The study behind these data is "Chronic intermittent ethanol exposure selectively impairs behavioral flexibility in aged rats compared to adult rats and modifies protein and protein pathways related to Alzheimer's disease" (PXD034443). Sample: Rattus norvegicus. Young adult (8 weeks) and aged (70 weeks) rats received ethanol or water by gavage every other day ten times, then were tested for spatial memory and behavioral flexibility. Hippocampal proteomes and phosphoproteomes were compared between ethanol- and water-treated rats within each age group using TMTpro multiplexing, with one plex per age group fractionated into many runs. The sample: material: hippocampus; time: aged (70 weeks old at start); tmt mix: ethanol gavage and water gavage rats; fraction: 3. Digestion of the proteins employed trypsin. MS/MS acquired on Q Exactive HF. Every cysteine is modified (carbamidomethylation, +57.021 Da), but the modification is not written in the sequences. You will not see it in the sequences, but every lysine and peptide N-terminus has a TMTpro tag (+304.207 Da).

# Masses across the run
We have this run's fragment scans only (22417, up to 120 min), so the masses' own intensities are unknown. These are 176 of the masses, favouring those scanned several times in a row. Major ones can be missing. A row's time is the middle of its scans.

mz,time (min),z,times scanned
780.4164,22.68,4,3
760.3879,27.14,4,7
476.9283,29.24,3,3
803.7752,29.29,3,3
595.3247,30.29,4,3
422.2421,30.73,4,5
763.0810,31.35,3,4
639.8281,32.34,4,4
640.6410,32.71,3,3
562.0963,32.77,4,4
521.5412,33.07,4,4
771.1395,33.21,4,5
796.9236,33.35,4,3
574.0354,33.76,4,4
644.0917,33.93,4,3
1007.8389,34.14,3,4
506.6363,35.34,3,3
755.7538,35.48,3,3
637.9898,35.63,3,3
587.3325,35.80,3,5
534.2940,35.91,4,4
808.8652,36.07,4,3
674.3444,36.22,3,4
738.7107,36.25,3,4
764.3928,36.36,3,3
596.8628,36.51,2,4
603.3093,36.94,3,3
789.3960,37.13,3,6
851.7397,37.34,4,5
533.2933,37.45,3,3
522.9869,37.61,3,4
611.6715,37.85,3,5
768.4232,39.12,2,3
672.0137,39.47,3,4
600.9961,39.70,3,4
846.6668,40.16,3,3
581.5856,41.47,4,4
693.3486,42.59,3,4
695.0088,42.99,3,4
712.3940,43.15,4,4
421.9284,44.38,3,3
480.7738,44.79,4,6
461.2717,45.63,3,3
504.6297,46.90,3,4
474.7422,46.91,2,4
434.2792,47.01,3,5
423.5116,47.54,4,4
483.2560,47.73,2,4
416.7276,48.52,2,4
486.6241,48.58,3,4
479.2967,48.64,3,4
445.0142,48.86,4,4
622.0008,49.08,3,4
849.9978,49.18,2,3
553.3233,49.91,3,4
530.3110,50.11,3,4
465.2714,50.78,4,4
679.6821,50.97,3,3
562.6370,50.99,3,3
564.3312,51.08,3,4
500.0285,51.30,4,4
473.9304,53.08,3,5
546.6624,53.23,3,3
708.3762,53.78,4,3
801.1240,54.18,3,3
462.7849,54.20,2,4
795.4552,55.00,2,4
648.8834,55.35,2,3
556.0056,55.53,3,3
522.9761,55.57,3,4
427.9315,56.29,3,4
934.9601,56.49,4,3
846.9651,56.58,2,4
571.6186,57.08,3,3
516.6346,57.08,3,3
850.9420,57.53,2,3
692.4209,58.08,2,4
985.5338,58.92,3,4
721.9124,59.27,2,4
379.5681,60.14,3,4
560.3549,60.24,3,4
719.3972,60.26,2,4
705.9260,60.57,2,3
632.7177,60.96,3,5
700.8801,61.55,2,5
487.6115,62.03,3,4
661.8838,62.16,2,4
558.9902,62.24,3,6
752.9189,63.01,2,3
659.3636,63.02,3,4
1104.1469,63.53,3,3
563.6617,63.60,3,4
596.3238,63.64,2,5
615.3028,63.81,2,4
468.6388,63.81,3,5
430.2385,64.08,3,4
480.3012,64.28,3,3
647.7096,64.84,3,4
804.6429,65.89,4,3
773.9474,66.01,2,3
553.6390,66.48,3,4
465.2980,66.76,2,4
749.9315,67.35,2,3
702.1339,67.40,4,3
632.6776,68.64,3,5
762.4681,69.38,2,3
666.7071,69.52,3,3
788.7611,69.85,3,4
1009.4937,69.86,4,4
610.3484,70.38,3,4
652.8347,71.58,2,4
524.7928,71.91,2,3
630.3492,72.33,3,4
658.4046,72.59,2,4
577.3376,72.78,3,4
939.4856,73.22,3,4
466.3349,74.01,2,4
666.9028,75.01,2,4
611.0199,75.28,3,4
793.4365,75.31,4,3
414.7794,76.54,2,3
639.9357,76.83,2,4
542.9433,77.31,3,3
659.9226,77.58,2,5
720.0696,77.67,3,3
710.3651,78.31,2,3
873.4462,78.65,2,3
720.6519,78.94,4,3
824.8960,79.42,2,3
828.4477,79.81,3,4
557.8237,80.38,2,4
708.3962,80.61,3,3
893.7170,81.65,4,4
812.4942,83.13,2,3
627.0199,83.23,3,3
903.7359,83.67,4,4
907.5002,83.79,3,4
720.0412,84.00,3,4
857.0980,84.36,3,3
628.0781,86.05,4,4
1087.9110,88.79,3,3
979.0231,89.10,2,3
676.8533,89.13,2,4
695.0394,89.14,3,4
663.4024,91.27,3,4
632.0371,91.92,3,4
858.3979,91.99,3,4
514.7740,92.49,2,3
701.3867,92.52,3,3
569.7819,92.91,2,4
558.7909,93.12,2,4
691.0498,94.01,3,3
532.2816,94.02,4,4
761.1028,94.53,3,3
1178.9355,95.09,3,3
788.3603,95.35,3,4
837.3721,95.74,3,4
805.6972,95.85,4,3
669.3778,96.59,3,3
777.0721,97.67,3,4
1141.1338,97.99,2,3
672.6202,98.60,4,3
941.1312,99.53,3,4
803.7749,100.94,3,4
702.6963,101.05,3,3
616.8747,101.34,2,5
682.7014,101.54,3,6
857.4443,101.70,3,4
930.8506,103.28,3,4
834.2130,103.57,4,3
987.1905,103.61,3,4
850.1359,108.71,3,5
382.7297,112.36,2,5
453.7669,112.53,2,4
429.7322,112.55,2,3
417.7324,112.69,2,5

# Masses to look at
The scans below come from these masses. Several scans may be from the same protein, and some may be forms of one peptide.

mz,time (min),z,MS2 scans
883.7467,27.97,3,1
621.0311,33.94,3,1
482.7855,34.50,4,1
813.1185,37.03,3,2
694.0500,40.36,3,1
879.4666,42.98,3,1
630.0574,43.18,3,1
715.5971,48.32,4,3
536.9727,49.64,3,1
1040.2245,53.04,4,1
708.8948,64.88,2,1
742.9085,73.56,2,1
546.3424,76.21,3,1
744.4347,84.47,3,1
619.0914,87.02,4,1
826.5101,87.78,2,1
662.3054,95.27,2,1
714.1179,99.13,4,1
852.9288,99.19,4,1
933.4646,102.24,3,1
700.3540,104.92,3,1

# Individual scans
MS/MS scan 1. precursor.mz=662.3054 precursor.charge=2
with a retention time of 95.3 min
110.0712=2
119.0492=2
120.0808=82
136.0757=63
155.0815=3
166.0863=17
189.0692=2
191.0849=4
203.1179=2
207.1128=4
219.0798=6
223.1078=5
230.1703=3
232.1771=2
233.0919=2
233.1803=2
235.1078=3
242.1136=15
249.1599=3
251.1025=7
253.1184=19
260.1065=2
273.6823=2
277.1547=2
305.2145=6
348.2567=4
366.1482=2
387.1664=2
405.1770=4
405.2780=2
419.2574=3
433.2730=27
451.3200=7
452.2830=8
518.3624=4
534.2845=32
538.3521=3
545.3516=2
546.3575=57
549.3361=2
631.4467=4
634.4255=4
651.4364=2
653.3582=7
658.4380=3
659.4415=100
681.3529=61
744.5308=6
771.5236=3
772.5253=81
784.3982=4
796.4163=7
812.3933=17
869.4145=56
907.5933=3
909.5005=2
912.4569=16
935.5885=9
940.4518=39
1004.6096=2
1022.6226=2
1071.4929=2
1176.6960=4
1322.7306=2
Interpretation: NDFMGAMSF, 99%
Source protein: Protein kinase C gamma type (Prkcg, P63319)
Marked peaks:
* 120.0808 = Imm-F
* 166.0863 = y1
* 235.1078 = y2-H2O
* 253.1184 = y2
* 260.1065 = int MGA
* 305.2145 = whole tag
* 366.1482 = y3-H2O
* 419.2574 = b1
* 534.2845 = b2
* 653.3582 = a3
* 681.3529 = b3
* 784.3982 = a4
* 812.3933 = b4
* 869.4145 = b5
* 912.4569 = a6
* 940.4518 = b6
* 1071.4929 = b7

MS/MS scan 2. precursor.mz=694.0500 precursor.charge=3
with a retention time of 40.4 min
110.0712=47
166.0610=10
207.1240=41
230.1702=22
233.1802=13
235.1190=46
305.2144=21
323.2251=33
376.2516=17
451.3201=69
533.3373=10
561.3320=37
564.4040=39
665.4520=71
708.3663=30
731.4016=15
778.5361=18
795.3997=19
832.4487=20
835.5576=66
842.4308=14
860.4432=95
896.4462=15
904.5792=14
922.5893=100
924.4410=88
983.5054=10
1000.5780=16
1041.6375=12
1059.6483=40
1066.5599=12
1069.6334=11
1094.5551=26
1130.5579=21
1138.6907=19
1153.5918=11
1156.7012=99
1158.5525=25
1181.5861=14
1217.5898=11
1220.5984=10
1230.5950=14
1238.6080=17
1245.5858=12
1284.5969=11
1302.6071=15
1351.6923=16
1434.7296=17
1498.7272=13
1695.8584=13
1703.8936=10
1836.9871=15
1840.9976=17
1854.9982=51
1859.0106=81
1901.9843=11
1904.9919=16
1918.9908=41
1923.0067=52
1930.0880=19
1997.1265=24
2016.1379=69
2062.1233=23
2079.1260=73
Interpretation: AGQM[+15.9949]SEPHSGLTLK, 99%
Source protein: Adhesion G protein-coupled receptor B3 (Adgrb3, D4A831)
Marked peaks:
* 110.0712 = Imm-H
* 207.1240 = int PH-CO
* 235.1190 = int PH
* 305.2144 = whole tag
* 376.2516 = b1
* 451.3201 = y1
* 533.3373 = a3
* 561.3320 = b3
* 564.4040 = y2
* 665.4520 = y3
* 708.3663 = b4
* 731.4016 = b5-CH4SO
* 778.5361 = y4
* 795.3997 = b5
* 835.5576 = y5
* 860.4432 = b6-CH4SO
* 896.4462 = a6
* 904.5792 = y6-H2O
* 922.5893 = y6
* 924.4410 = b6
* 1041.6375 = y7-H2O
* 1059.6483 = y7
* 1094.5551 = b8-CH4SO
* 1130.5579 = a8
* 1138.6907 = y8-H2O
* 1156.7012 = y8
* 1158.5525 = b8
* 1181.5861 = b9-CH4SO
* 1217.5898 = a9
* 1238.6080 = b10-CH4SO
* 1245.5858 = b9
* 1284.5969 = b10-H2O
* 1302.6071 = b10
* 1351.6923 = b11-CH4SO
* 1498.7272 = b12-H2O

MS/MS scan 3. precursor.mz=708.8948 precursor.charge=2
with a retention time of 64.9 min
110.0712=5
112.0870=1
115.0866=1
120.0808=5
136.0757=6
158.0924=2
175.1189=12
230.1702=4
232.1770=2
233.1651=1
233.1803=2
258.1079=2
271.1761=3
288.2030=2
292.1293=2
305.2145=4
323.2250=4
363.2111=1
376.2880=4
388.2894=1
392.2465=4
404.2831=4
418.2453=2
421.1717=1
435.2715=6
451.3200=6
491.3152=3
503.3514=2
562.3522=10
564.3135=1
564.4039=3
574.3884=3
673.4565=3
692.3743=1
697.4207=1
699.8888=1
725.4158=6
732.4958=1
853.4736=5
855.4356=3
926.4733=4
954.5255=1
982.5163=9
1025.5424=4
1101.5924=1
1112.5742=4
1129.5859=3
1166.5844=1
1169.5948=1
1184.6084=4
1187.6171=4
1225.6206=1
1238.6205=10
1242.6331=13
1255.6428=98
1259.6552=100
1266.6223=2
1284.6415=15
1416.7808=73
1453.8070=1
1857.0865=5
Interpretation: SVAYQEFLR, 99%
Source protein: Amyloid-beta A4 precursor protein-binding family A member 2 (Apba2, O35431) (or a close relative)
Marked peaks:
* 112.0870 = Imm-R-NH3
* 120.0808 = Imm-F
* 136.0757 = Imm-Y
* 158.0924 = y1-NH3
* 175.1189 = y1
* 271.1761 = y2-NH3
* 288.2030 = y2
* 305.2145 = whole tag
* 392.2465 = b1
* 418.2453 = y3-NH3
* 421.1717 = int YQE
* 435.2715 = y3
* 491.3152 = b2
* 562.3522 = b3
* 564.3135 = y4
* 692.3743 = y5
* 697.4207 = a4
* 699.8888 = p-H2O(2+)
* 725.4158 = b4
* 853.4736 = b5
* 855.4356 = y6
* 926.4733 = y7
* 954.5255 = a6
* 982.5163 = b6
* 1025.5424 = y8
* 1101.5924 = a7
* 1129.5859 = b7
* 1416.7808 = p

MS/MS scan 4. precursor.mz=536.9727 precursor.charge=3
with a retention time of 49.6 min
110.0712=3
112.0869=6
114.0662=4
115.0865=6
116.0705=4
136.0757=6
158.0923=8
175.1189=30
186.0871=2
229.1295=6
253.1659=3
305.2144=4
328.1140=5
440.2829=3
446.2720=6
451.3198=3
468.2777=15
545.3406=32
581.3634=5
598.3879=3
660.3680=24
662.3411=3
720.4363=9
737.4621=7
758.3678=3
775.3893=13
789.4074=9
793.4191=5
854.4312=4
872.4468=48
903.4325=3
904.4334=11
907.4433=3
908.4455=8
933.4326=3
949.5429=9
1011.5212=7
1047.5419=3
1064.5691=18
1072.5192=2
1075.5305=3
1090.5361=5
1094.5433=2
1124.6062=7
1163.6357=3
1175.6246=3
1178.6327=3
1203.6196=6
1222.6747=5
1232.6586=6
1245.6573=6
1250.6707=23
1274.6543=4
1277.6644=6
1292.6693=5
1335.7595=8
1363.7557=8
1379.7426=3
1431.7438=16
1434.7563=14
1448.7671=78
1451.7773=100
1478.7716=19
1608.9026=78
Interpretation: YLRPDDVSLAR, 99%
Source protein: Importin 4 (Predicted), isoform CRA_b (Ipo4, A6KH24)
Marked peaks:
* 112.0869 = Imm-R-NH3
* 136.0757 = Imm-Y
* 158.0923 = y1-NH3
* 175.1189 = y1
* 229.1295 = y2-NH3
* 305.2144 = whole tag
* 328.1140 = int PDD
* 440.2829 = a1
* 446.2720 = y4
* 468.2777 = b1
* 545.3406 = y5
* 581.3634 = b2
* 660.3680 = y6
* 720.4363 = b3-NH3
* 737.4621 = b3
* 758.3678 = y7-NH3
* 775.3893 = y7
* 854.4312 = y8-H2O
* 872.4468 = y8
* 949.5429 = b5
* 1011.5212 = y9-NH3
* 1047.5419 = b6-NH3
* 1064.5691 = b6
* 1124.6062 = y10-NH3
* 1163.6357 = b7
* 1222.6747 = a8
* 1232.6586 = b8-H2O
* 1250.6707 = b8
* 1335.7595 = a9
* 1363.7557 = b9
* 1608.9026 = p

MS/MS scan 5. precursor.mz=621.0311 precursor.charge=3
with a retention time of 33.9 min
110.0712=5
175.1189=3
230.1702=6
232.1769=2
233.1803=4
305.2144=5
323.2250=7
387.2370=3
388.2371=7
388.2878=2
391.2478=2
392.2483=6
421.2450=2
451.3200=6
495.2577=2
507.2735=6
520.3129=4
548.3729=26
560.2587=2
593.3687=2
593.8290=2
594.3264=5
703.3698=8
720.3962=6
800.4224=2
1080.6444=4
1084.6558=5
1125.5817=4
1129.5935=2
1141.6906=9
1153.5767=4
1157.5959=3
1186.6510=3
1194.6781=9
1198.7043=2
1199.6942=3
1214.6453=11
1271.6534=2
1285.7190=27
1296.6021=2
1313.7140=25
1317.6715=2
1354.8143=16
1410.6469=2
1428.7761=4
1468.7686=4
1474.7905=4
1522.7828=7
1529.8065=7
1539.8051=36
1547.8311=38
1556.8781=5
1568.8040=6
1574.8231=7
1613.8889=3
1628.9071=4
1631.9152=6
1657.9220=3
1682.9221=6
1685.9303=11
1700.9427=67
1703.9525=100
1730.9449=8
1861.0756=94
Interpretation: SN[+0.9840]GRPPTAGAVPK, 99%
Source protein: Transmembrane protein 63B (Tmem63b, A0ABK0LLA6)
Marked peaks:
* 305.2144 = whole tag
* 392.2483 = b1
* 451.3200 = y1
* 507.2735 = b2
* 548.3729 = y2
* 703.3698 = b4-NH3
* 720.3962 = b4
* 800.4224 = b5-NH3
* 1141.6906 = y9
* 1186.6510 = a10
* 1214.6453 = b10
* 1285.7190 = a11
* 1313.7140 = b11
* 1354.8143 = y11
* 1861.0756 = p

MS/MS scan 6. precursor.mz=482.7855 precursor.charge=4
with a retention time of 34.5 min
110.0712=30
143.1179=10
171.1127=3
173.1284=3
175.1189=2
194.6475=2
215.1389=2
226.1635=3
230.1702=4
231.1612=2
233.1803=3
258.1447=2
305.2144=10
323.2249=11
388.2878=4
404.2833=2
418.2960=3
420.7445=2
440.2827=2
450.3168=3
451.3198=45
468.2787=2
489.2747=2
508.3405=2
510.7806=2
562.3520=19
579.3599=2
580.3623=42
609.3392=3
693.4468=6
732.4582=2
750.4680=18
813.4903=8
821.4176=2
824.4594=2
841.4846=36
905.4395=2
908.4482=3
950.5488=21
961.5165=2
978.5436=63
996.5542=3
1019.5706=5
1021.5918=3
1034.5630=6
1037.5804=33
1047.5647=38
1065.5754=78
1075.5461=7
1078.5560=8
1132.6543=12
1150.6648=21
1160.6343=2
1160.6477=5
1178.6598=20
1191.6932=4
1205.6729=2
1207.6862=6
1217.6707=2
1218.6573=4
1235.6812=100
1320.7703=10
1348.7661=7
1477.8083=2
Interpretation: RPGPEHSLGLEK, 99%
Source protein: DIS3-like exonuclease 2 (Dis3l2, A0A0G2K6W6)
Marked peaks:
* 110.0712 = Imm-H
* 143.1179 = int LG-CO
* 171.1127 = int LG
* 226.1635 = y1(2+)
* 231.1612 = b1(2+)
* 258.1447 = int SLG
* 305.2144 = whole tag
* 451.3198 = y1
* 562.3520 = y2-H2O
* 580.3623 = y2
* 609.3392 = b9-H2O(2+)
* 693.4468 = y3
* 732.4582 = y4-H2O
* 750.4680 = y4
* 813.4903 = a5
* 824.4594 = b5-NH3
* 841.4846 = b5
* 950.5488 = a6
* 961.5165 = b6-NH3
* 978.5436 = b6
* 1037.5804 = a7
* 1047.5647 = b7-H2O
* 1065.5754 = b7
* 1150.6648 = a8
* 1160.6477 = b8-H2O
* 1178.6598 = b8
* 1207.6862 = a9
* 1217.6707 = b9-H2O
* 1218.6573 = b9-NH3
* 1235.6812 = b9
* 1320.7703 = a10
* 1348.7661 = b10
* 1477.8083 = b11

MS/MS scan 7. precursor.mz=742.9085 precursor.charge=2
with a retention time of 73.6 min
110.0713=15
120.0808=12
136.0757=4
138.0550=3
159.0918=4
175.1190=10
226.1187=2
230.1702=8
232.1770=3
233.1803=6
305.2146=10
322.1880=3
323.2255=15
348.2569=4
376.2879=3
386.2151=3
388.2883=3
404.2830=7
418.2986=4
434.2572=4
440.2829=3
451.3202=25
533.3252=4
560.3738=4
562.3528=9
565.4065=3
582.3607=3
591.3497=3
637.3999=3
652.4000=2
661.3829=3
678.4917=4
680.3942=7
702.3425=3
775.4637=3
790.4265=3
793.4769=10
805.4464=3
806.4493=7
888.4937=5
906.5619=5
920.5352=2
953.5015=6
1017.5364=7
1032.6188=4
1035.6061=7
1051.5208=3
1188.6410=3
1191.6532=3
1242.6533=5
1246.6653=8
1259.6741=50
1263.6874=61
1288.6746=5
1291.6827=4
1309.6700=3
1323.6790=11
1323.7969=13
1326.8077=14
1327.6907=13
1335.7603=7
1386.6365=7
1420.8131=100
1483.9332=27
Interpretation: VEFILEQM[+15.9949]R, 90%
Source protein: 26S proteasome non-ATPase regulatory subunit 12 (Psmd12, Q5XIC6)
Marked peaks:
* 120.0808 = Imm-F
* 175.1190 = y1
* 305.2146 = whole tag
* 376.2879 = a1
* 386.2151 = y3-CH4SO
* 404.2830 = b1
* 533.3252 = b2
* 652.4000 = a3
* 680.3942 = b3
* 775.4637 = b4-H2O
* 793.4769 = b4
* 888.4937 = y7-CH4SO
* 906.5619 = b5
* 1017.5364 = y8-CH4SO
* 1035.6061 = b6

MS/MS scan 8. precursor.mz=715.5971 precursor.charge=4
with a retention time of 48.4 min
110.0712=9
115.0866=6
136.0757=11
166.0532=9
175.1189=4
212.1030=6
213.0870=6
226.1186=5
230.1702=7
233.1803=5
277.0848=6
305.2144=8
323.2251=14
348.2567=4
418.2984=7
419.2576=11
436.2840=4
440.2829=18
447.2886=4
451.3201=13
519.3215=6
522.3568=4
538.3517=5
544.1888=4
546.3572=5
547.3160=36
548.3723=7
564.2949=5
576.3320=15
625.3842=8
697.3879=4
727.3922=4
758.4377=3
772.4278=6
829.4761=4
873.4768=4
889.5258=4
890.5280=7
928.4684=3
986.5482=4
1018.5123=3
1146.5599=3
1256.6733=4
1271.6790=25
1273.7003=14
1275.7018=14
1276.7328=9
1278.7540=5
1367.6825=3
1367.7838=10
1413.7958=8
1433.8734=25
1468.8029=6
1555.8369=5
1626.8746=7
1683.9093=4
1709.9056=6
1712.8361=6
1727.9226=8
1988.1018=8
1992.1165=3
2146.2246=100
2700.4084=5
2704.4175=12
Interpretation: EAAPDTGAEPSPEDSDPTYSSK, 90%
Source protein: Cell cycle and apoptosis regulator 2 (Ccar2, F1LM55)
Marked peaks:
* 136.0757 = Imm-Y
* 305.2144 = whole tag
* 451.3201 = y1
* 538.3517 = y2
* 576.3320 = b3
* 625.3842 = y3
* 928.4684 = b7-H2O
* 986.5482 = y6
* 1146.5599 = b9

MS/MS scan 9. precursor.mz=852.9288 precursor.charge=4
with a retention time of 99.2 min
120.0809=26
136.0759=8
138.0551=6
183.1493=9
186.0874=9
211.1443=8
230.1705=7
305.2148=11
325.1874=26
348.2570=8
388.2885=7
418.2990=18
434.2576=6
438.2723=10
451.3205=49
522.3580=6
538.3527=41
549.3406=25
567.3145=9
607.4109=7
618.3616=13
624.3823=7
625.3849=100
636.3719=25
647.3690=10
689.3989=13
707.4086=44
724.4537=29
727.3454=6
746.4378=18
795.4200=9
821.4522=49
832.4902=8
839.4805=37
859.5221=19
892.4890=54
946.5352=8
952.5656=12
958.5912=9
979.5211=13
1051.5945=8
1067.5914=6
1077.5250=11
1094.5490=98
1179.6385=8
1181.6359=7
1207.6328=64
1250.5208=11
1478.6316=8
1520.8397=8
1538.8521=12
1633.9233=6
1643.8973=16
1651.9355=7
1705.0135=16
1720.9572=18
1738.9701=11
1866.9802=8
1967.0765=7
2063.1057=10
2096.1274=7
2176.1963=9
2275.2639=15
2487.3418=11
Interpretation: LMSANASDLPLNIECFM[+15.9949]NDLDVSSK, 99%
Source protein: Heat shock 70 kDa protein 4L (Hspa4l, F7F2F3)
Marked peaks:
* 120.0809 = Imm-F
* 183.1493 = int LP-CO
* 186.0874 = int AN
* 211.1443 = int LP
* 305.2148 = whole tag
* 325.1874 = int PLN
* 418.2990 = b1
* 438.2723 = int LPLN
* 451.3205 = y1
* 538.3527 = y2
* 549.3406 = b2
* 567.3145 = int PLNIE
* 618.3616 = b3-H2O
* 625.3849 = y3
* 636.3719 = b3
* 689.3989 = b4-H2O
* 707.4086 = b4
* 724.4537 = y4
* 727.3454 = int PLNIEC
* 821.4522 = b5
* 839.4805 = y5
* 892.4890 = b6
* 952.5656 = y6
* 979.5211 = b7
* 1067.5914 = y7
* 1077.5250 = b8-NH3
* 1094.5490 = b8
* 1179.6385 = a9
* 1181.6359 = y8
* 1207.6328 = b9

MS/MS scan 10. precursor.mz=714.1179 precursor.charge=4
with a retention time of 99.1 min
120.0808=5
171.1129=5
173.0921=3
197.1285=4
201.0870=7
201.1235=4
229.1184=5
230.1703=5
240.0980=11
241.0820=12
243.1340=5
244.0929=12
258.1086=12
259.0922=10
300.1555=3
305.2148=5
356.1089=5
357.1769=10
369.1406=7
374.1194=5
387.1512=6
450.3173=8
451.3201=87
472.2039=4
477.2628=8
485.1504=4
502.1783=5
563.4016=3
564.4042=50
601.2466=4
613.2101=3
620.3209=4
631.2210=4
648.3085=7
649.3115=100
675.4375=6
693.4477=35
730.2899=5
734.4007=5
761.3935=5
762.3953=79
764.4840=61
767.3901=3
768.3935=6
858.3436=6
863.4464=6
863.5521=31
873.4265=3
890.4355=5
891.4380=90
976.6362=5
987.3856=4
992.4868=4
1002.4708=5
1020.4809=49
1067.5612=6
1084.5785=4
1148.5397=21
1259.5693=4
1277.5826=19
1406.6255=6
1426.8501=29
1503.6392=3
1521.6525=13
Interpretation: GDGDLEEQEEDIDQIVAEIK, 99%
Source protein: Amyloid-beta A4 precursor protein-binding family A member 2 (Apba2, O35431)
Marked peaks:
* 171.1129 = int VA
* 173.0921 = int AE-CO
* 201.0870 = int AE
* 201.1235 = int DL-CO
* 229.1184 = int DL
* 240.0980 = int EQ-H2O
* 241.0820 = int EE-H2O
* 243.1340 = int LE
* 244.0929 = int DQ
* 258.1086 = int EQ
* 259.0922 = int EE
* 300.1555 = int VAE
* 305.2148 = whole tag
* 356.1089 = int EED-H2O
* 357.1769 = int IDQ
* 369.1406 = int EEQ-H2O
* 374.1194 = int EED
* 387.1512 = int EEQ
* 451.3201 = y1
* 472.2039 = int DIDQ
* 477.2628 = b2
* 502.1783 = int QEED
* 564.4042 = y2
* 649.3115 = b4
* 675.4375 = y3-H2O
* 693.4477 = y3
* 734.4007 = a5
* 762.3953 = b5
* 764.4840 = y4
* 863.4464 = a6
* 863.5521 = y5
* 873.4265 = b6-H2O
* 891.4380 = b6
* 976.6362 = y6
* 992.4868 = a7
* 1002.4708 = b7-H2O
* 1020.4809 = b7
* 1148.5397 = b8
* 1259.5693 = b9-H2O
* 1277.5826 = b9
* 1406.6255 = b10
* 1503.6392 = b11-H2O
* 1521.6525 = b11

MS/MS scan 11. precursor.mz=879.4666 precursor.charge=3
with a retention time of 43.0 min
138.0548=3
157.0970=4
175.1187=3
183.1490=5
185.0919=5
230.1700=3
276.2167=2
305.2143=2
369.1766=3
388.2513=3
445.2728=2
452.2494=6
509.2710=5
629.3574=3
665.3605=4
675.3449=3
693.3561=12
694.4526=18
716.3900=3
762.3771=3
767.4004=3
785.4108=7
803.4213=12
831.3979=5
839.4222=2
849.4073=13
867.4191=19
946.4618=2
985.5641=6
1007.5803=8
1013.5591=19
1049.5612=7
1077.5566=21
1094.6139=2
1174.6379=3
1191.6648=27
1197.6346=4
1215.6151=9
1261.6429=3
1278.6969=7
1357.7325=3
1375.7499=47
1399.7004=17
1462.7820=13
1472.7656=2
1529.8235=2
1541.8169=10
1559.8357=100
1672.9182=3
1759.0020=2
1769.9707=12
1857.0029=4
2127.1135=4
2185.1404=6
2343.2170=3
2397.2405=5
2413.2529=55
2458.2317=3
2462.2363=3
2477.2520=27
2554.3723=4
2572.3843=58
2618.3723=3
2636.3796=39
Interpretation: M[+15.9949]GPSSSPIPSPSPSPTDSKR, 99%
Source protein: Protein kinase C gamma type (Prkcg, P63319)
Marked peaks:
* 157.0970 = int PS-CO
* 175.1187 = y1
* 185.0919 = int PS
* 305.2143 = whole tag
* 369.1766 = int PSPS
* 445.2728 = b2-CH4SO
* 452.2494 = b1
* 509.2710 = b2
* 629.3574 = b4-CH4SO
* 665.3605 = a4
* 675.3449 = b4-H2O
* 693.3561 = b4
* 694.4526 = y3
* 716.3900 = b5-CH4SO
* 762.3771 = b5-H2O
* 803.4213 = b6-CH4SO
* 839.4222 = a6
* 849.4073 = b6-H2O
* 867.4191 = b6
* 946.4618 = b7-H2O
* 1007.5803 = y6
* 1013.5591 = b8-CH4SO
* 1049.5612 = a8
* 1077.5566 = b8
* 1094.6139 = y7
* 1174.6379 = y8-NH3
* 1191.6648 = y8
* 1261.6429 = b10
* 1278.6969 = y9
* 1357.7325 = y10-H2O
* 1375.7499 = y10
* 1462.7820 = y11
* 1541.8169 = y12-H2O
* 1559.8357 = y12
* 1672.9182 = y13
* 1769.9707 = y14
* 1857.0029 = y15
* 2185.1404 = y19
* 2636.3796 = p

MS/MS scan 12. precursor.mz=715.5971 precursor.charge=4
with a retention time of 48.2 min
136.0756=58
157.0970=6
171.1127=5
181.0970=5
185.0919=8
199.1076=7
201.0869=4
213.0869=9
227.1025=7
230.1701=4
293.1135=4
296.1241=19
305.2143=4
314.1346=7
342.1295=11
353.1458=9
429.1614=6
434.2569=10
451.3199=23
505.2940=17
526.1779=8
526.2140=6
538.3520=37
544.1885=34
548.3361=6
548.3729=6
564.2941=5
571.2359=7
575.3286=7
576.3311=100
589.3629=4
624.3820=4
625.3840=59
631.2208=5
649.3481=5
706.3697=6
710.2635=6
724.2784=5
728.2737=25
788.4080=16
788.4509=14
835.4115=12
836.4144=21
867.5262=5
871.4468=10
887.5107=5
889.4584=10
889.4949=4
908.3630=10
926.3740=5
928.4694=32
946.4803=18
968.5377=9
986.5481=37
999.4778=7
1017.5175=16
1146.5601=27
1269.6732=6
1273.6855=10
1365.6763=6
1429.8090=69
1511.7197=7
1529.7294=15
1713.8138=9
The same precursor as scan 8 and at about the same time. Shared peaks include scan 8's b3, b9, y1, y2, y3 and y6.
Interpretation: EAAPDTGAEPSPEDSDPTYSSK, 99%
Source protein: Cell cycle and apoptosis regulator 2 (Ccar2, F1LM55)
Marked peaks:
* 136.0756 = Imm-Y
* 157.0970 = int PS-CO
* 171.1127 = int PT-CO
* 181.0970 = int PT-H2O
* 185.0919 = int PS
* 199.1076 = int PT
* 201.0869 = int AE
* 213.0869 = int PD
* 227.1025 = int EP
* 296.1241 = int PDT-H2O
* 305.2143 = whole tag
* 314.1346 = int PDT
* 342.1295 = int PED
* 429.1614 = int SPED
* 434.2569 = b1
* 451.3199 = y1
* 505.2940 = b2
* 526.2140 = int PSPED
* 538.3520 = y2
* 544.1885 = int PEDSD
* 548.3361 = a3
* 571.2359 = int PDTGAE
* 576.3311 = b3
* 625.3840 = y3
* 788.4080 = b5
* 788.4509 = y4
* 871.4468 = b6-H2O
* 889.4584 = b6
* 889.4949 = y5
* 928.4694 = b7-H2O
* 946.4803 = b7
* 968.5377 = y6-H2O
* 986.5481 = y6
* 1017.5175 = b8
* 1146.5601 = b9
* 1511.7197 = y11-H2O
* 1529.7294 = y11
* 1713.8138 = y13

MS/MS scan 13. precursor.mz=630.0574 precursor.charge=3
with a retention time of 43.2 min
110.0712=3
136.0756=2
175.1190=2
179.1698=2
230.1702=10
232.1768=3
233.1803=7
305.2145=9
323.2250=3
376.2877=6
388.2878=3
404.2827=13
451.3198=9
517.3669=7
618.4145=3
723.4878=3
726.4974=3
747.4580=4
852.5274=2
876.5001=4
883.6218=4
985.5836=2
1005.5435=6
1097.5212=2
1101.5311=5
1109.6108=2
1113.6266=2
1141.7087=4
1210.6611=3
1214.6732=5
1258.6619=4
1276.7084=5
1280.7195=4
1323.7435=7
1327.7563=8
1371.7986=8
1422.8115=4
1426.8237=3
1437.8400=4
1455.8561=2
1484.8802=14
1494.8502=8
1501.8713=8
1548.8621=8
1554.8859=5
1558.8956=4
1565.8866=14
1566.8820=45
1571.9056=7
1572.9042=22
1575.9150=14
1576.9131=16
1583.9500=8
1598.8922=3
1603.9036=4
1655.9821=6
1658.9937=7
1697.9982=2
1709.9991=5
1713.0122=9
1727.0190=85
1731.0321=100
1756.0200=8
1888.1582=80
Interpretation: VLTEEEKK, 90%
Source protein: Secretogranin-1 (Chgb, O35314)
Marked peaks:
* 305.2145 = whole tag
* 376.2877 = a1
* 404.2827 = b1
* 451.3198 = y1
* 517.3669 = b2
* 618.4145 = b3
* 747.4580 = b4
* 876.5001 = b5
* 883.6218 = y2
* 1005.5435 = b6
* 1141.7087 = y4
* 1371.7986 = y6
* 1437.8400 = b7
* 1484.8802 = y7
* 1888.1582 = p

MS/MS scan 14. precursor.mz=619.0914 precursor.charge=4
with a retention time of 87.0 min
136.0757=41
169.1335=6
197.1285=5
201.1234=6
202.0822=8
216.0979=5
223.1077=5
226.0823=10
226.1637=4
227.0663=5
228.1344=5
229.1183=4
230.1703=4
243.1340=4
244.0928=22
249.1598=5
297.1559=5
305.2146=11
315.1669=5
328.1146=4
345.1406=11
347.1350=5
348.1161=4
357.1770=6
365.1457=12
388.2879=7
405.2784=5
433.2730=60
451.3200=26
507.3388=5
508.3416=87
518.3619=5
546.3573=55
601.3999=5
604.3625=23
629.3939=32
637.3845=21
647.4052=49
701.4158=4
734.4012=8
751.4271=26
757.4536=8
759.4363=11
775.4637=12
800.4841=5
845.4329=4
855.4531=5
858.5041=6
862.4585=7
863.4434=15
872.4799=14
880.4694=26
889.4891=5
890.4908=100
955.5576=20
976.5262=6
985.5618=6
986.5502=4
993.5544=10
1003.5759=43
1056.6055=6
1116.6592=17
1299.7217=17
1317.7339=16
Interpretation: QLTQDLLNSYIENEGK, 99%
Source protein: Heat shock 70 kDa protein 4L (Hspa4l, F7F2F3)
Marked peaks:
* 136.0757 = Imm-Y
* 201.1234 = int DL-CO
* 202.0822 = int NS
* 216.0979 = int QD-CO
* 226.1637 = y1(2+)
* 228.1344 = int LN
* 229.1183 = int DL
* 243.1340 = int IE
* 244.0928 = int QD
* 297.1559 = int LNS-H2O
* 305.2146 = whole tag
* 315.1669 = int LNS
* 345.1406 = int TQD
* 347.1350 = int NSY-H2O
* 357.1770 = int QDL
* 365.1457 = int NSY
* 405.2784 = a1
* 433.2730 = b1
* 451.3200 = y1
* 508.3416 = y2
* 518.3619 = a2
* 546.3573 = b2
* 629.3939 = b3-H2O
* 637.3845 = y3
* 647.4052 = b3
* 734.4012 = y4-NH3
* 751.4271 = y4
* 757.4536 = b4-H2O
* 775.4637 = b4
* 862.4585 = y5-H2O
* 863.4434 = y5-NH3
* 872.4799 = b5-H2O
* 880.4694 = y5
* 890.4908 = b5
* 976.5262 = y6-NH3
* 985.5618 = b6-H2O
* 986.5502 = b6-NH3
* 993.5544 = y6
* 1003.5759 = b6
* 1116.6592 = b7
* 1299.7217 = b9-H2O
* 1317.7339 = b9

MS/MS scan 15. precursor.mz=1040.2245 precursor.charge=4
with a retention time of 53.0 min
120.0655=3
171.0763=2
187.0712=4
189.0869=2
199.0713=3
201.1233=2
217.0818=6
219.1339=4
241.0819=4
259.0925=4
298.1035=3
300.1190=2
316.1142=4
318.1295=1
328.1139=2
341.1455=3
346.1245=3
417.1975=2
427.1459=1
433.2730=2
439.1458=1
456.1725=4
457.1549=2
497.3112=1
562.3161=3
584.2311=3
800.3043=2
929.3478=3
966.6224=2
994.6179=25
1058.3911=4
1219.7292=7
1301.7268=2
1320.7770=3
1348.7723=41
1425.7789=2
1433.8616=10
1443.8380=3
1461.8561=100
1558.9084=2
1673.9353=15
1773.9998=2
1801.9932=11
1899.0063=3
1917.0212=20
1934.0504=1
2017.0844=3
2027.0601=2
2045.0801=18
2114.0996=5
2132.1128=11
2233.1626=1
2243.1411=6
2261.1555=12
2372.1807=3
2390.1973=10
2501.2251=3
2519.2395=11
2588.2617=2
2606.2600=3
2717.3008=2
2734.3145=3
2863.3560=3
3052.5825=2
Interpretation: QEKPQELPDQDQSEEESEEGEEGEEGATSEVT, 99%
Source protein: Secretogranin-1 (Chgb, O35314)
Marked peaks:
* 120.0655 = y1
* 171.0763 = int TS-H2O
* 187.0712 = int EG
* 189.0869 = int TS
* 199.0713 = int SE-H2O
* 201.1233 = y2-H2O
* 217.0818 = int SE
* 219.1339 = y2
* 241.0819 = int EE-H2O
* 259.0925 = int EE
* 298.1035 = int EEG-H2O
* 300.1190 = int TSE-H2O
* 316.1142 = int EEG
* 318.1295 = int TSE
* 328.1139 = int SEE-H2O
* 341.1455 = int PDQ
* 346.1245 = int SEE
* 417.1975 = y4-H2O
* 433.2730 = b1
* 456.1725 = int PDQD
* 562.3161 = b2
* 584.2311 = int PDQDQ
* 966.6224 = a3
* 994.6179 = b3
* 1219.7292 = b5
* 1320.7770 = a6
* 1348.7723 = b6
* 1433.8616 = a7
* 1443.8380 = b7-H2O
* 1461.8561 = b7
* 1558.9084 = b8
* 1673.9353 = b9
* 1773.9998 = a10
* 1801.9932 = b10
* 1899.0063 = b11-H2O
* 1917.0212 = b11
* 2017.0844 = a12
* 2027.0601 = b12-H2O
* 2045.0801 = b12
* 2114.0996 = b13-H2O
* 2132.1128 = b13
* 2233.1626 = a14
* 2243.1411 = b14-H2O
* 2261.1555 = b14
* 2372.1807 = b15-H2O
* 2390.1973 = b15
* 2501.2251 = b16-H2O
* 2519.2395 = b16
* 2588.2617 = b17-H2O
* 2606.2600 = b17
* 2717.3008 = b18-H2O

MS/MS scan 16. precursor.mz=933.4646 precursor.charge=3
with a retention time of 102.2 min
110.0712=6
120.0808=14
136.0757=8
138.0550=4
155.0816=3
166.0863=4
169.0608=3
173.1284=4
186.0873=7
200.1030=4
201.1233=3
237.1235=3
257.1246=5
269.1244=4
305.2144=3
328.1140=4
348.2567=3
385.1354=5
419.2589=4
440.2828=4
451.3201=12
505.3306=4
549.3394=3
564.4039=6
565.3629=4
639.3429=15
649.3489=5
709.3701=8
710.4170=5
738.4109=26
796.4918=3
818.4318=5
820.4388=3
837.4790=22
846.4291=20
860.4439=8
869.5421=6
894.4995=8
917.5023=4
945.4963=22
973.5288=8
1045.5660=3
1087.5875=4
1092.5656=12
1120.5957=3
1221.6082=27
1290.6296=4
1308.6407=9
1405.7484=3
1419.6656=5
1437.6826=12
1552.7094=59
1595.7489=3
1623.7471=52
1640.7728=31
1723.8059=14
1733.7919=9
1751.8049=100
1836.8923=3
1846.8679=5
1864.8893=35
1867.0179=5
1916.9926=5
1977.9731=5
Interpretation: MICHVFESEDAQLIAQSIGQAF, 99%
Source protein: Amyloid-beta A4 precursor protein-binding family A member 2 (Apba2, O35431) (or a close relative)
Marked peaks:
* 110.0712 = Imm-H
* 120.0808 = Imm-F
* 166.0863 = y1
* 173.1284 = int SI-CO
* 186.0873 = int GQ
* 200.1030 = int AQ
* 201.1233 = int SI
* 237.1235 = y2
* 257.1246 = int GQA
* 305.2144 = whole tag
* 549.3394 = b2
* 709.3701 = b3
* 818.4318 = a4
* 846.4291 = b4
* 917.5023 = a5
* 945.4963 = b5
* 1092.5656 = b6
* 1221.6082 = b7
* 1290.6296 = b8-H2O
* 1308.6407 = b8
* 1419.6656 = b9-H2O
* 1437.6826 = b9
* 1552.7094 = b10
* 1595.7489 = a11
* 1623.7471 = b11
* 1723.8059 = a12
* 1733.7919 = b12-H2O
* 1751.8049 = b12
* 1836.8923 = a13
* 1846.8679 = b13-H2O
* 1864.8893 = b13
* 1977.9731 = b14

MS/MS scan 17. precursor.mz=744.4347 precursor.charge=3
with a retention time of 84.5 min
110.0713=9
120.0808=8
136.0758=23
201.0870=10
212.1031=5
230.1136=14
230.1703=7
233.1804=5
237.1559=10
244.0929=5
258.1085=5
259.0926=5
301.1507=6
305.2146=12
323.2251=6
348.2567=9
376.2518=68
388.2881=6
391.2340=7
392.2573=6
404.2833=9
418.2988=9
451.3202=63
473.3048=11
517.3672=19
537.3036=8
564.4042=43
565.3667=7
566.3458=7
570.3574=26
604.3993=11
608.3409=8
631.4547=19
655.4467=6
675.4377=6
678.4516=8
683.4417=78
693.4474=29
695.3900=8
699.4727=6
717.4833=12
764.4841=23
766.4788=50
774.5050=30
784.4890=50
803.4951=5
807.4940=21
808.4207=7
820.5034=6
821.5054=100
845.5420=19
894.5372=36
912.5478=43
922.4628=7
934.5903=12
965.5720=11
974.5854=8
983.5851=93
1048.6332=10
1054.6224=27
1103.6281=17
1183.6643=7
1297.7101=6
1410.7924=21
Interpretation: APPLTQAAENIGAELK, 99%
Source protein: Proton-coupled zinc antiporter SLC30A9, mitochondrial (Slc30a9, A0A8I5ZUD8)
Marked peaks:
* 201.0870 = int AE
* 212.1031 = int TQ-H2O
* 230.1136 = int TQ
* 244.0929 = int EN
* 258.1085 = int GAE
* 301.1507 = int TQA
* 305.2146 = whole tag
* 348.2567 = a1
* 376.2518 = b1
* 451.3202 = y1
* 473.3048 = b2
* 537.3036 = int PPLTQ
* 564.4042 = y2
* 570.3574 = b3
* 608.3409 = int PPLTQA
* 655.4467 = a4
* 675.4377 = y3-H2O
* 683.4417 = b4
* 693.4474 = y3
* 764.4841 = y4
* 766.4788 = b5-H2O
* 784.4890 = b5
* 803.4951 = y5-H2O
* 821.5054 = y5
* 894.5372 = b6-H2O
* 912.5478 = b6
* 934.5903 = y6
* 965.5720 = b7-H2O
* 983.5851 = b7
* 1048.6332 = y7
* 1054.6224 = b8
* 1183.6643 = b9
* 1297.7101 = b10
* 1410.7924 = b11

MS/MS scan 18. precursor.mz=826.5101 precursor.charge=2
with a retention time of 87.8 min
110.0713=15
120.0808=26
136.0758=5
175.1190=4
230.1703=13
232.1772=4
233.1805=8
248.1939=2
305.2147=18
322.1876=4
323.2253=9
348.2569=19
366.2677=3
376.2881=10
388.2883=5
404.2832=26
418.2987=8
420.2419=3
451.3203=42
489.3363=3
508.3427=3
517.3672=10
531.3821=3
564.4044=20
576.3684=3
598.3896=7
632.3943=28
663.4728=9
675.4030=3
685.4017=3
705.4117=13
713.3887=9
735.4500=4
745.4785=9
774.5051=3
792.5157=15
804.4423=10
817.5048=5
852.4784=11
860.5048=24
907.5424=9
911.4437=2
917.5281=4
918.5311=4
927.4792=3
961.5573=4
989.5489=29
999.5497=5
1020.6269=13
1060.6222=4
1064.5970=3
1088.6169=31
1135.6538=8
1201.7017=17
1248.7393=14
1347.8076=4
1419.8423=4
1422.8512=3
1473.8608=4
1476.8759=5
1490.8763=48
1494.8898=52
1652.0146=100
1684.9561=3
Interpretation: VLDLDEVIK, 99%
Source protein: Aldehyde dehydrogenase X, mitochondrial (Aldh1b1, Q66HF8)
Marked peaks:
* 305.2147 = whole tag
* 376.2881 = a1
* 404.2832 = b1
* 451.3203 = y1
* 517.3672 = b2
* 564.4044 = y2
* 632.3943 = b3
* 663.4728 = y3
* 745.4785 = b4
* 774.5051 = y4-H2O
* 792.5157 = y4
* 817.5048 = p-H2O(2+)
* 860.5048 = b5
* 907.5424 = y5
* 961.5573 = a6
* 989.5489 = b6
* 1020.6269 = y6
* 1060.6222 = a7
* 1088.6169 = b7
* 1135.6538 = y7
* 1201.7017 = b8
* 1248.7393 = y8
* 1652.0146 = p

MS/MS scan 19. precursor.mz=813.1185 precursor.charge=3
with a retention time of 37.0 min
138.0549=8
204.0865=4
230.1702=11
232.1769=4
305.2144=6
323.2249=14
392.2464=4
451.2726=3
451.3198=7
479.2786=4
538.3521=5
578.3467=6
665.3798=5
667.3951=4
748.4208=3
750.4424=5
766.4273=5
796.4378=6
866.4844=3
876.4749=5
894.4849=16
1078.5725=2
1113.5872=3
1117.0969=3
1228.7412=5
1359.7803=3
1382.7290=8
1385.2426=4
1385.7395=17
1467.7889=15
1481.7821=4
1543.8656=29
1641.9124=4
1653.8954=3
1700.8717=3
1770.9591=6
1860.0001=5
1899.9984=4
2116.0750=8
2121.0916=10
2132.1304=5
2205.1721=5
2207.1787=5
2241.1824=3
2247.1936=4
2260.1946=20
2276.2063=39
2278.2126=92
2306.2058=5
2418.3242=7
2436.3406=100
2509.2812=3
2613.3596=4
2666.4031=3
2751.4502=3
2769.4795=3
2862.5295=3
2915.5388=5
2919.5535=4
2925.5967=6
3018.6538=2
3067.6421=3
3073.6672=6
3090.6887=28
Interpretation: SSVSTQPSMKEESK, 99%
Source protein: Adhesion G protein-coupled receptor B3 (Adgrb3, D4A831)
Marked peaks:
* 305.2144 = whole tag
* 392.2464 = b1
* 451.3198 = y1
* 479.2786 = b2
* 538.3521 = y2
* 578.3467 = b3
* 665.3798 = b4
* 667.3951 = y3
* 748.4208 = b5-H2O
* 766.4273 = b5
* 796.4378 = y4
* 876.4749 = b6-H2O
* 894.4849 = b6
* 1078.5725 = b8
* 1228.7412 = y5
* 1359.7803 = y6
* 1543.8656 = y8
* 1641.9124 = b10
* 1770.9591 = b11
* 1860.0001 = y11
* 1899.9984 = b12

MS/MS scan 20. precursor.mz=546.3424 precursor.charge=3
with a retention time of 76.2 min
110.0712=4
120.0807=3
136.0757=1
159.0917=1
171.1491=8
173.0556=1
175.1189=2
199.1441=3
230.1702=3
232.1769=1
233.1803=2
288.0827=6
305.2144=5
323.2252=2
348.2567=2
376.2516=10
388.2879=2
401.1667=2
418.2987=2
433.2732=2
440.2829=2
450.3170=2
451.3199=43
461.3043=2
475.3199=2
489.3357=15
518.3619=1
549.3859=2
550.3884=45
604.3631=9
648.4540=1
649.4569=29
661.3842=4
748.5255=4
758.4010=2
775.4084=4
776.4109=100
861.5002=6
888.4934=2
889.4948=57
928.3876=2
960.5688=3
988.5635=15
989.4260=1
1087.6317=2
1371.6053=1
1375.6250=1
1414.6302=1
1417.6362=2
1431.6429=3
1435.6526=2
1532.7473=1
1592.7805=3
Interpretation: ALN[+0.9840]GDLVVVK, 99%
Source protein: DIS3-like exonuclease 2 (Dis3l2, A0A0G2K6W6)
Marked peaks:
* 171.1491 = int VV-CO
* 173.0556 = int N[+0.9840]G
* 199.1441 = int VV
* 288.0827 = int N[+0.9840]GD
* 305.2144 = whole tag
* 348.2567 = a1
* 376.2516 = b1
* 401.1667 = int LN[+0.9840]GD
* 451.3199 = y1
* 489.3357 = b2
* 550.3884 = y2
* 604.3631 = b3
* 649.4569 = y3
* 661.3842 = b4
* 748.5255 = y4
* 758.4010 = b5-H2O
* 776.4109 = b5
* 861.5002 = a6
* 889.4948 = b6
* 960.5688 = a7
* 988.5635 = b7
* 1087.6317 = b8

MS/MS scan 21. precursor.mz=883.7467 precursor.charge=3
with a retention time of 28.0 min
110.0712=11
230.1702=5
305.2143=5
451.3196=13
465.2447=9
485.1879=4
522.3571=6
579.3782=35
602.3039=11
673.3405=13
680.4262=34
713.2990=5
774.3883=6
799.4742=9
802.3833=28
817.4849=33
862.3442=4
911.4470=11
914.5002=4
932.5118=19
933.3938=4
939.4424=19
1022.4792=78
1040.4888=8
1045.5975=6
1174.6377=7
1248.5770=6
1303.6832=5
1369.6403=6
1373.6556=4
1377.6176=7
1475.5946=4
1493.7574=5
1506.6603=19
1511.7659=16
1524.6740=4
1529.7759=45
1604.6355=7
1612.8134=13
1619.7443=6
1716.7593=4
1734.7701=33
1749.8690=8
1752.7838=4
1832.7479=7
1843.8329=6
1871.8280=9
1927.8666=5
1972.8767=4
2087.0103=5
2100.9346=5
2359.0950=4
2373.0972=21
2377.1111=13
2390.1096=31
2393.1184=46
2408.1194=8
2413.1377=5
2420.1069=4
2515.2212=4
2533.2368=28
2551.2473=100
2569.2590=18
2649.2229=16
Interpretation: CHAEHT[+79.9663]PEEEIDHTGAK, 90%
Source protein: Heat shock 70 kDa protein 4L (Hspa4l, F7F2F3)
Marked peaks:
* 110.0712 = Imm-H
* 305.2143 = whole tag
* 451.3196 = y1
* 465.2447 = b1
* 485.1879 = int PEEE
* 522.3571 = y2
* 579.3782 = y3
* 602.3039 = b2
* 673.3405 = b3
* 680.4262 = y4
* 713.2990 = int PEEEID
* 774.3883 = a4
* 799.4742 = y5-H2O
* 802.3833 = b4
* 817.4849 = y5
* 911.4470 = a5
* 914.5002 = y6-H2O
* 932.5118 = y6
* 939.4424 = b5
* 1022.4792 = b6-H3PO4
* 1045.5975 = y7
* 1174.6377 = y8
* 1248.5770 = b8-H3PO4
* 1303.6832 = y9
* 1377.6176 = b9-H3PO4
* 1475.5946 = b9
* 1506.6603 = b10-H3PO4
* 1511.7659 = y11-H2O
* 1529.7759 = y11
* 1604.6355 = b10
* 1612.8134 = y12-H3PO4
* 1619.7443 = b11-H3PO4
* 1734.7701 = b12-H3PO4
* 1749.8690 = y13-H3PO4
* 1832.7479 = b12
* 1871.8280 = b13-H3PO4
* 1972.8767 = b14-H3PO4
* 2087.0103 = y16-H3PO4
* 2100.9346 = b16-H3PO4
* 2649.2229 = p

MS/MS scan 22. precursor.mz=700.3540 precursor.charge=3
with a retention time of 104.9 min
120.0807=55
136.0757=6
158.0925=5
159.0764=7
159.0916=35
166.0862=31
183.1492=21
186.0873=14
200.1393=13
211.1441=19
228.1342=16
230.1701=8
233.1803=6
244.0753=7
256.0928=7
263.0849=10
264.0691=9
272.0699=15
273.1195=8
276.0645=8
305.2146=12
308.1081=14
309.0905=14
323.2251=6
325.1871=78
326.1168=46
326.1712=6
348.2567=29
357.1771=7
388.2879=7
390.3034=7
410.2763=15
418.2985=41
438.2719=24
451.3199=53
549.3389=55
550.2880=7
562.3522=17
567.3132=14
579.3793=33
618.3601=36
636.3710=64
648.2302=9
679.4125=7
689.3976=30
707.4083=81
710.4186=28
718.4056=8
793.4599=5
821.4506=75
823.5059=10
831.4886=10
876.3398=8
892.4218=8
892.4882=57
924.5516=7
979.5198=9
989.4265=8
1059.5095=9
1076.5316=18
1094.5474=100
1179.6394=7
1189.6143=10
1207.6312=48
Against scan 9, the neutral mass is about 1309.65 Da lighter. The peaks in common include scan 9's b2, b3, b4, b5, b6, b7, b8 and b9.
Interpretation: LMSANASDLPLNIECF, 99%
Source protein: Heat shock 70 kDa protein 4L (Hspa4l, F7F2F3)
Marked peaks:
* 120.0807 = Imm-F
* 158.0925 = int AN-CO
* 159.0764 = int SA
* 166.0862 = y1
* 183.1492 = int LP-CO
* 186.0873 = int AN
* 200.1393 = int LN-CO
* 211.1441 = int LP
* 228.1342 = int LN
* 273.1195 = int SAN
* 305.2146 = whole tag
* 308.1081 = y2-H2O
* 325.1871 = int PLN
* 326.1168 = y2
* 326.1712 = int DLP
* 357.1771 = int NIE
* 390.3034 = a1
* 418.2985 = b1
* 438.2719 = int LPLN
* 549.3389 = b2
* 567.3132 = int PLNIE
* 618.3601 = b3-H2O
* 636.3710 = b3
* 679.4125 = a4
* 689.3976 = b4-H2O
* 707.4083 = b4
* 793.4599 = a5
* 821.4506 = b5
* 892.4218 = y7
* 892.4882 = b6
* 979.5198 = b7
* 1076.5316 = b8-H2O
* 1094.5474 = b8
* 1179.6394 = a9
* 1189.6143 = b9-H2O
* 1207.6312 = b9

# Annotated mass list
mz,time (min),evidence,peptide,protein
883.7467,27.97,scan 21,CHAEHT[+79.9663]PEEEIDHTGAK,Hspa4l
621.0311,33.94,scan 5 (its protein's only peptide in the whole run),SN[+0.9840]GRPPTAGAVPK,Tmem63b (rests on one peptide)
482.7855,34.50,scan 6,RPGPEHSLGLEK,Dis3l2
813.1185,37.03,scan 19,SSVSTQPSMKEESK,Adgrb3
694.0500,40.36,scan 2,AGQM[+15.9949]SEPHSGLTLK,Adgrb3
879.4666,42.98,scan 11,M[+15.9949]GPSSSPIPSPSPSPTDSKR,Prkcg
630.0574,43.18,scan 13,VLTEEEKK,Chgb
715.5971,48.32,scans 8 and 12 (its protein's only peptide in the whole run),EAAPDTGAEPSPEDSDPTYSSK,Ccar2 (rests on one peptide)
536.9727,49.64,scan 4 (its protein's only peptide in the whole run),YLRPDDVSLAR,Ipo4 (rests on one peptide)
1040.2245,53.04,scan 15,QEKPQELPDQDQSEEESEEGEEGEEGATSEVT,Chgb
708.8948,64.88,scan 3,SVAYQEFLR,Apba2 (or a close relative)
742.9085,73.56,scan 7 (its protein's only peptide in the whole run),VEFILEQM[+15.9949]R,Psmd12 (rests on one peptide)
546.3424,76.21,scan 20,ALN[+0.9840]GDLVVVK,Dis3l2
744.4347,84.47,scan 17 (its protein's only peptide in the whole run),APPLTQAAENIGAELK,Slc30a9 (rests on one peptide)
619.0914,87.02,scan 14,QLTQDLLNSYIENEGK,Hspa4l
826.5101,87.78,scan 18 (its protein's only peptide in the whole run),VLDLDEVIK,Aldh1b1 (rests on one peptide)
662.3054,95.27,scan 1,NDFMGAMSF,Prkcg
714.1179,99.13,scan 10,GDGDLEEQEEDIDQIVAEIK,Apba2
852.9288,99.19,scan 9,LMSANASDLPLNIECFM[+15.9949]NDLDVSSK,Hspa4l
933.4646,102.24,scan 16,MICHVFESEDAQLIAQSIGQAF,Apba2 (or a close relative)
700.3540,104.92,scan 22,LMSANASDLPLNIECF,Hspa4l

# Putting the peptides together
- Scans 1 and 11: 2 peptides of Protein kinase C gamma type (Prkcg, P63319). These scans cover residues 253-261 and 317-336 of its 697 residues.
- Scans 2 and 19: 2 peptides of Adhesion G protein-coupled receptor B3 (Adgrb3, D4A831). These scans cover residues 1062-1075 and 1314-1327 of its 1522 residues.
- Scans 3, 10 and 16: 3 peptides of Amyloid-beta A4 precursor protein-binding family A member 2 (Apba2, O35431). These scans cover residues 216-235 and 500-530 of its 750 residues. 2 of the peptides could also come from a close relative.
- Scans 6 and 20: 2 peptides of DIS3-like exonuclease 2 (Dis3l2, A0A0G2K6W6). These scans cover residues 105-114 and 871-882 of its 890 residues.
- Scans 9, 14, 21 and 22: 4 peptides of Heat shock 70 kDa protein 4L (Hspa4l, F7F2F3). These scans cover residues 455-479, 719-735 and 770-785 of its 1017 residues.
- Scans 13 and 15: 2 peptides of Secretogranin-1 (Chgb, O35314). These scans cover residues 243-274 and 645-652 of its 675 residues.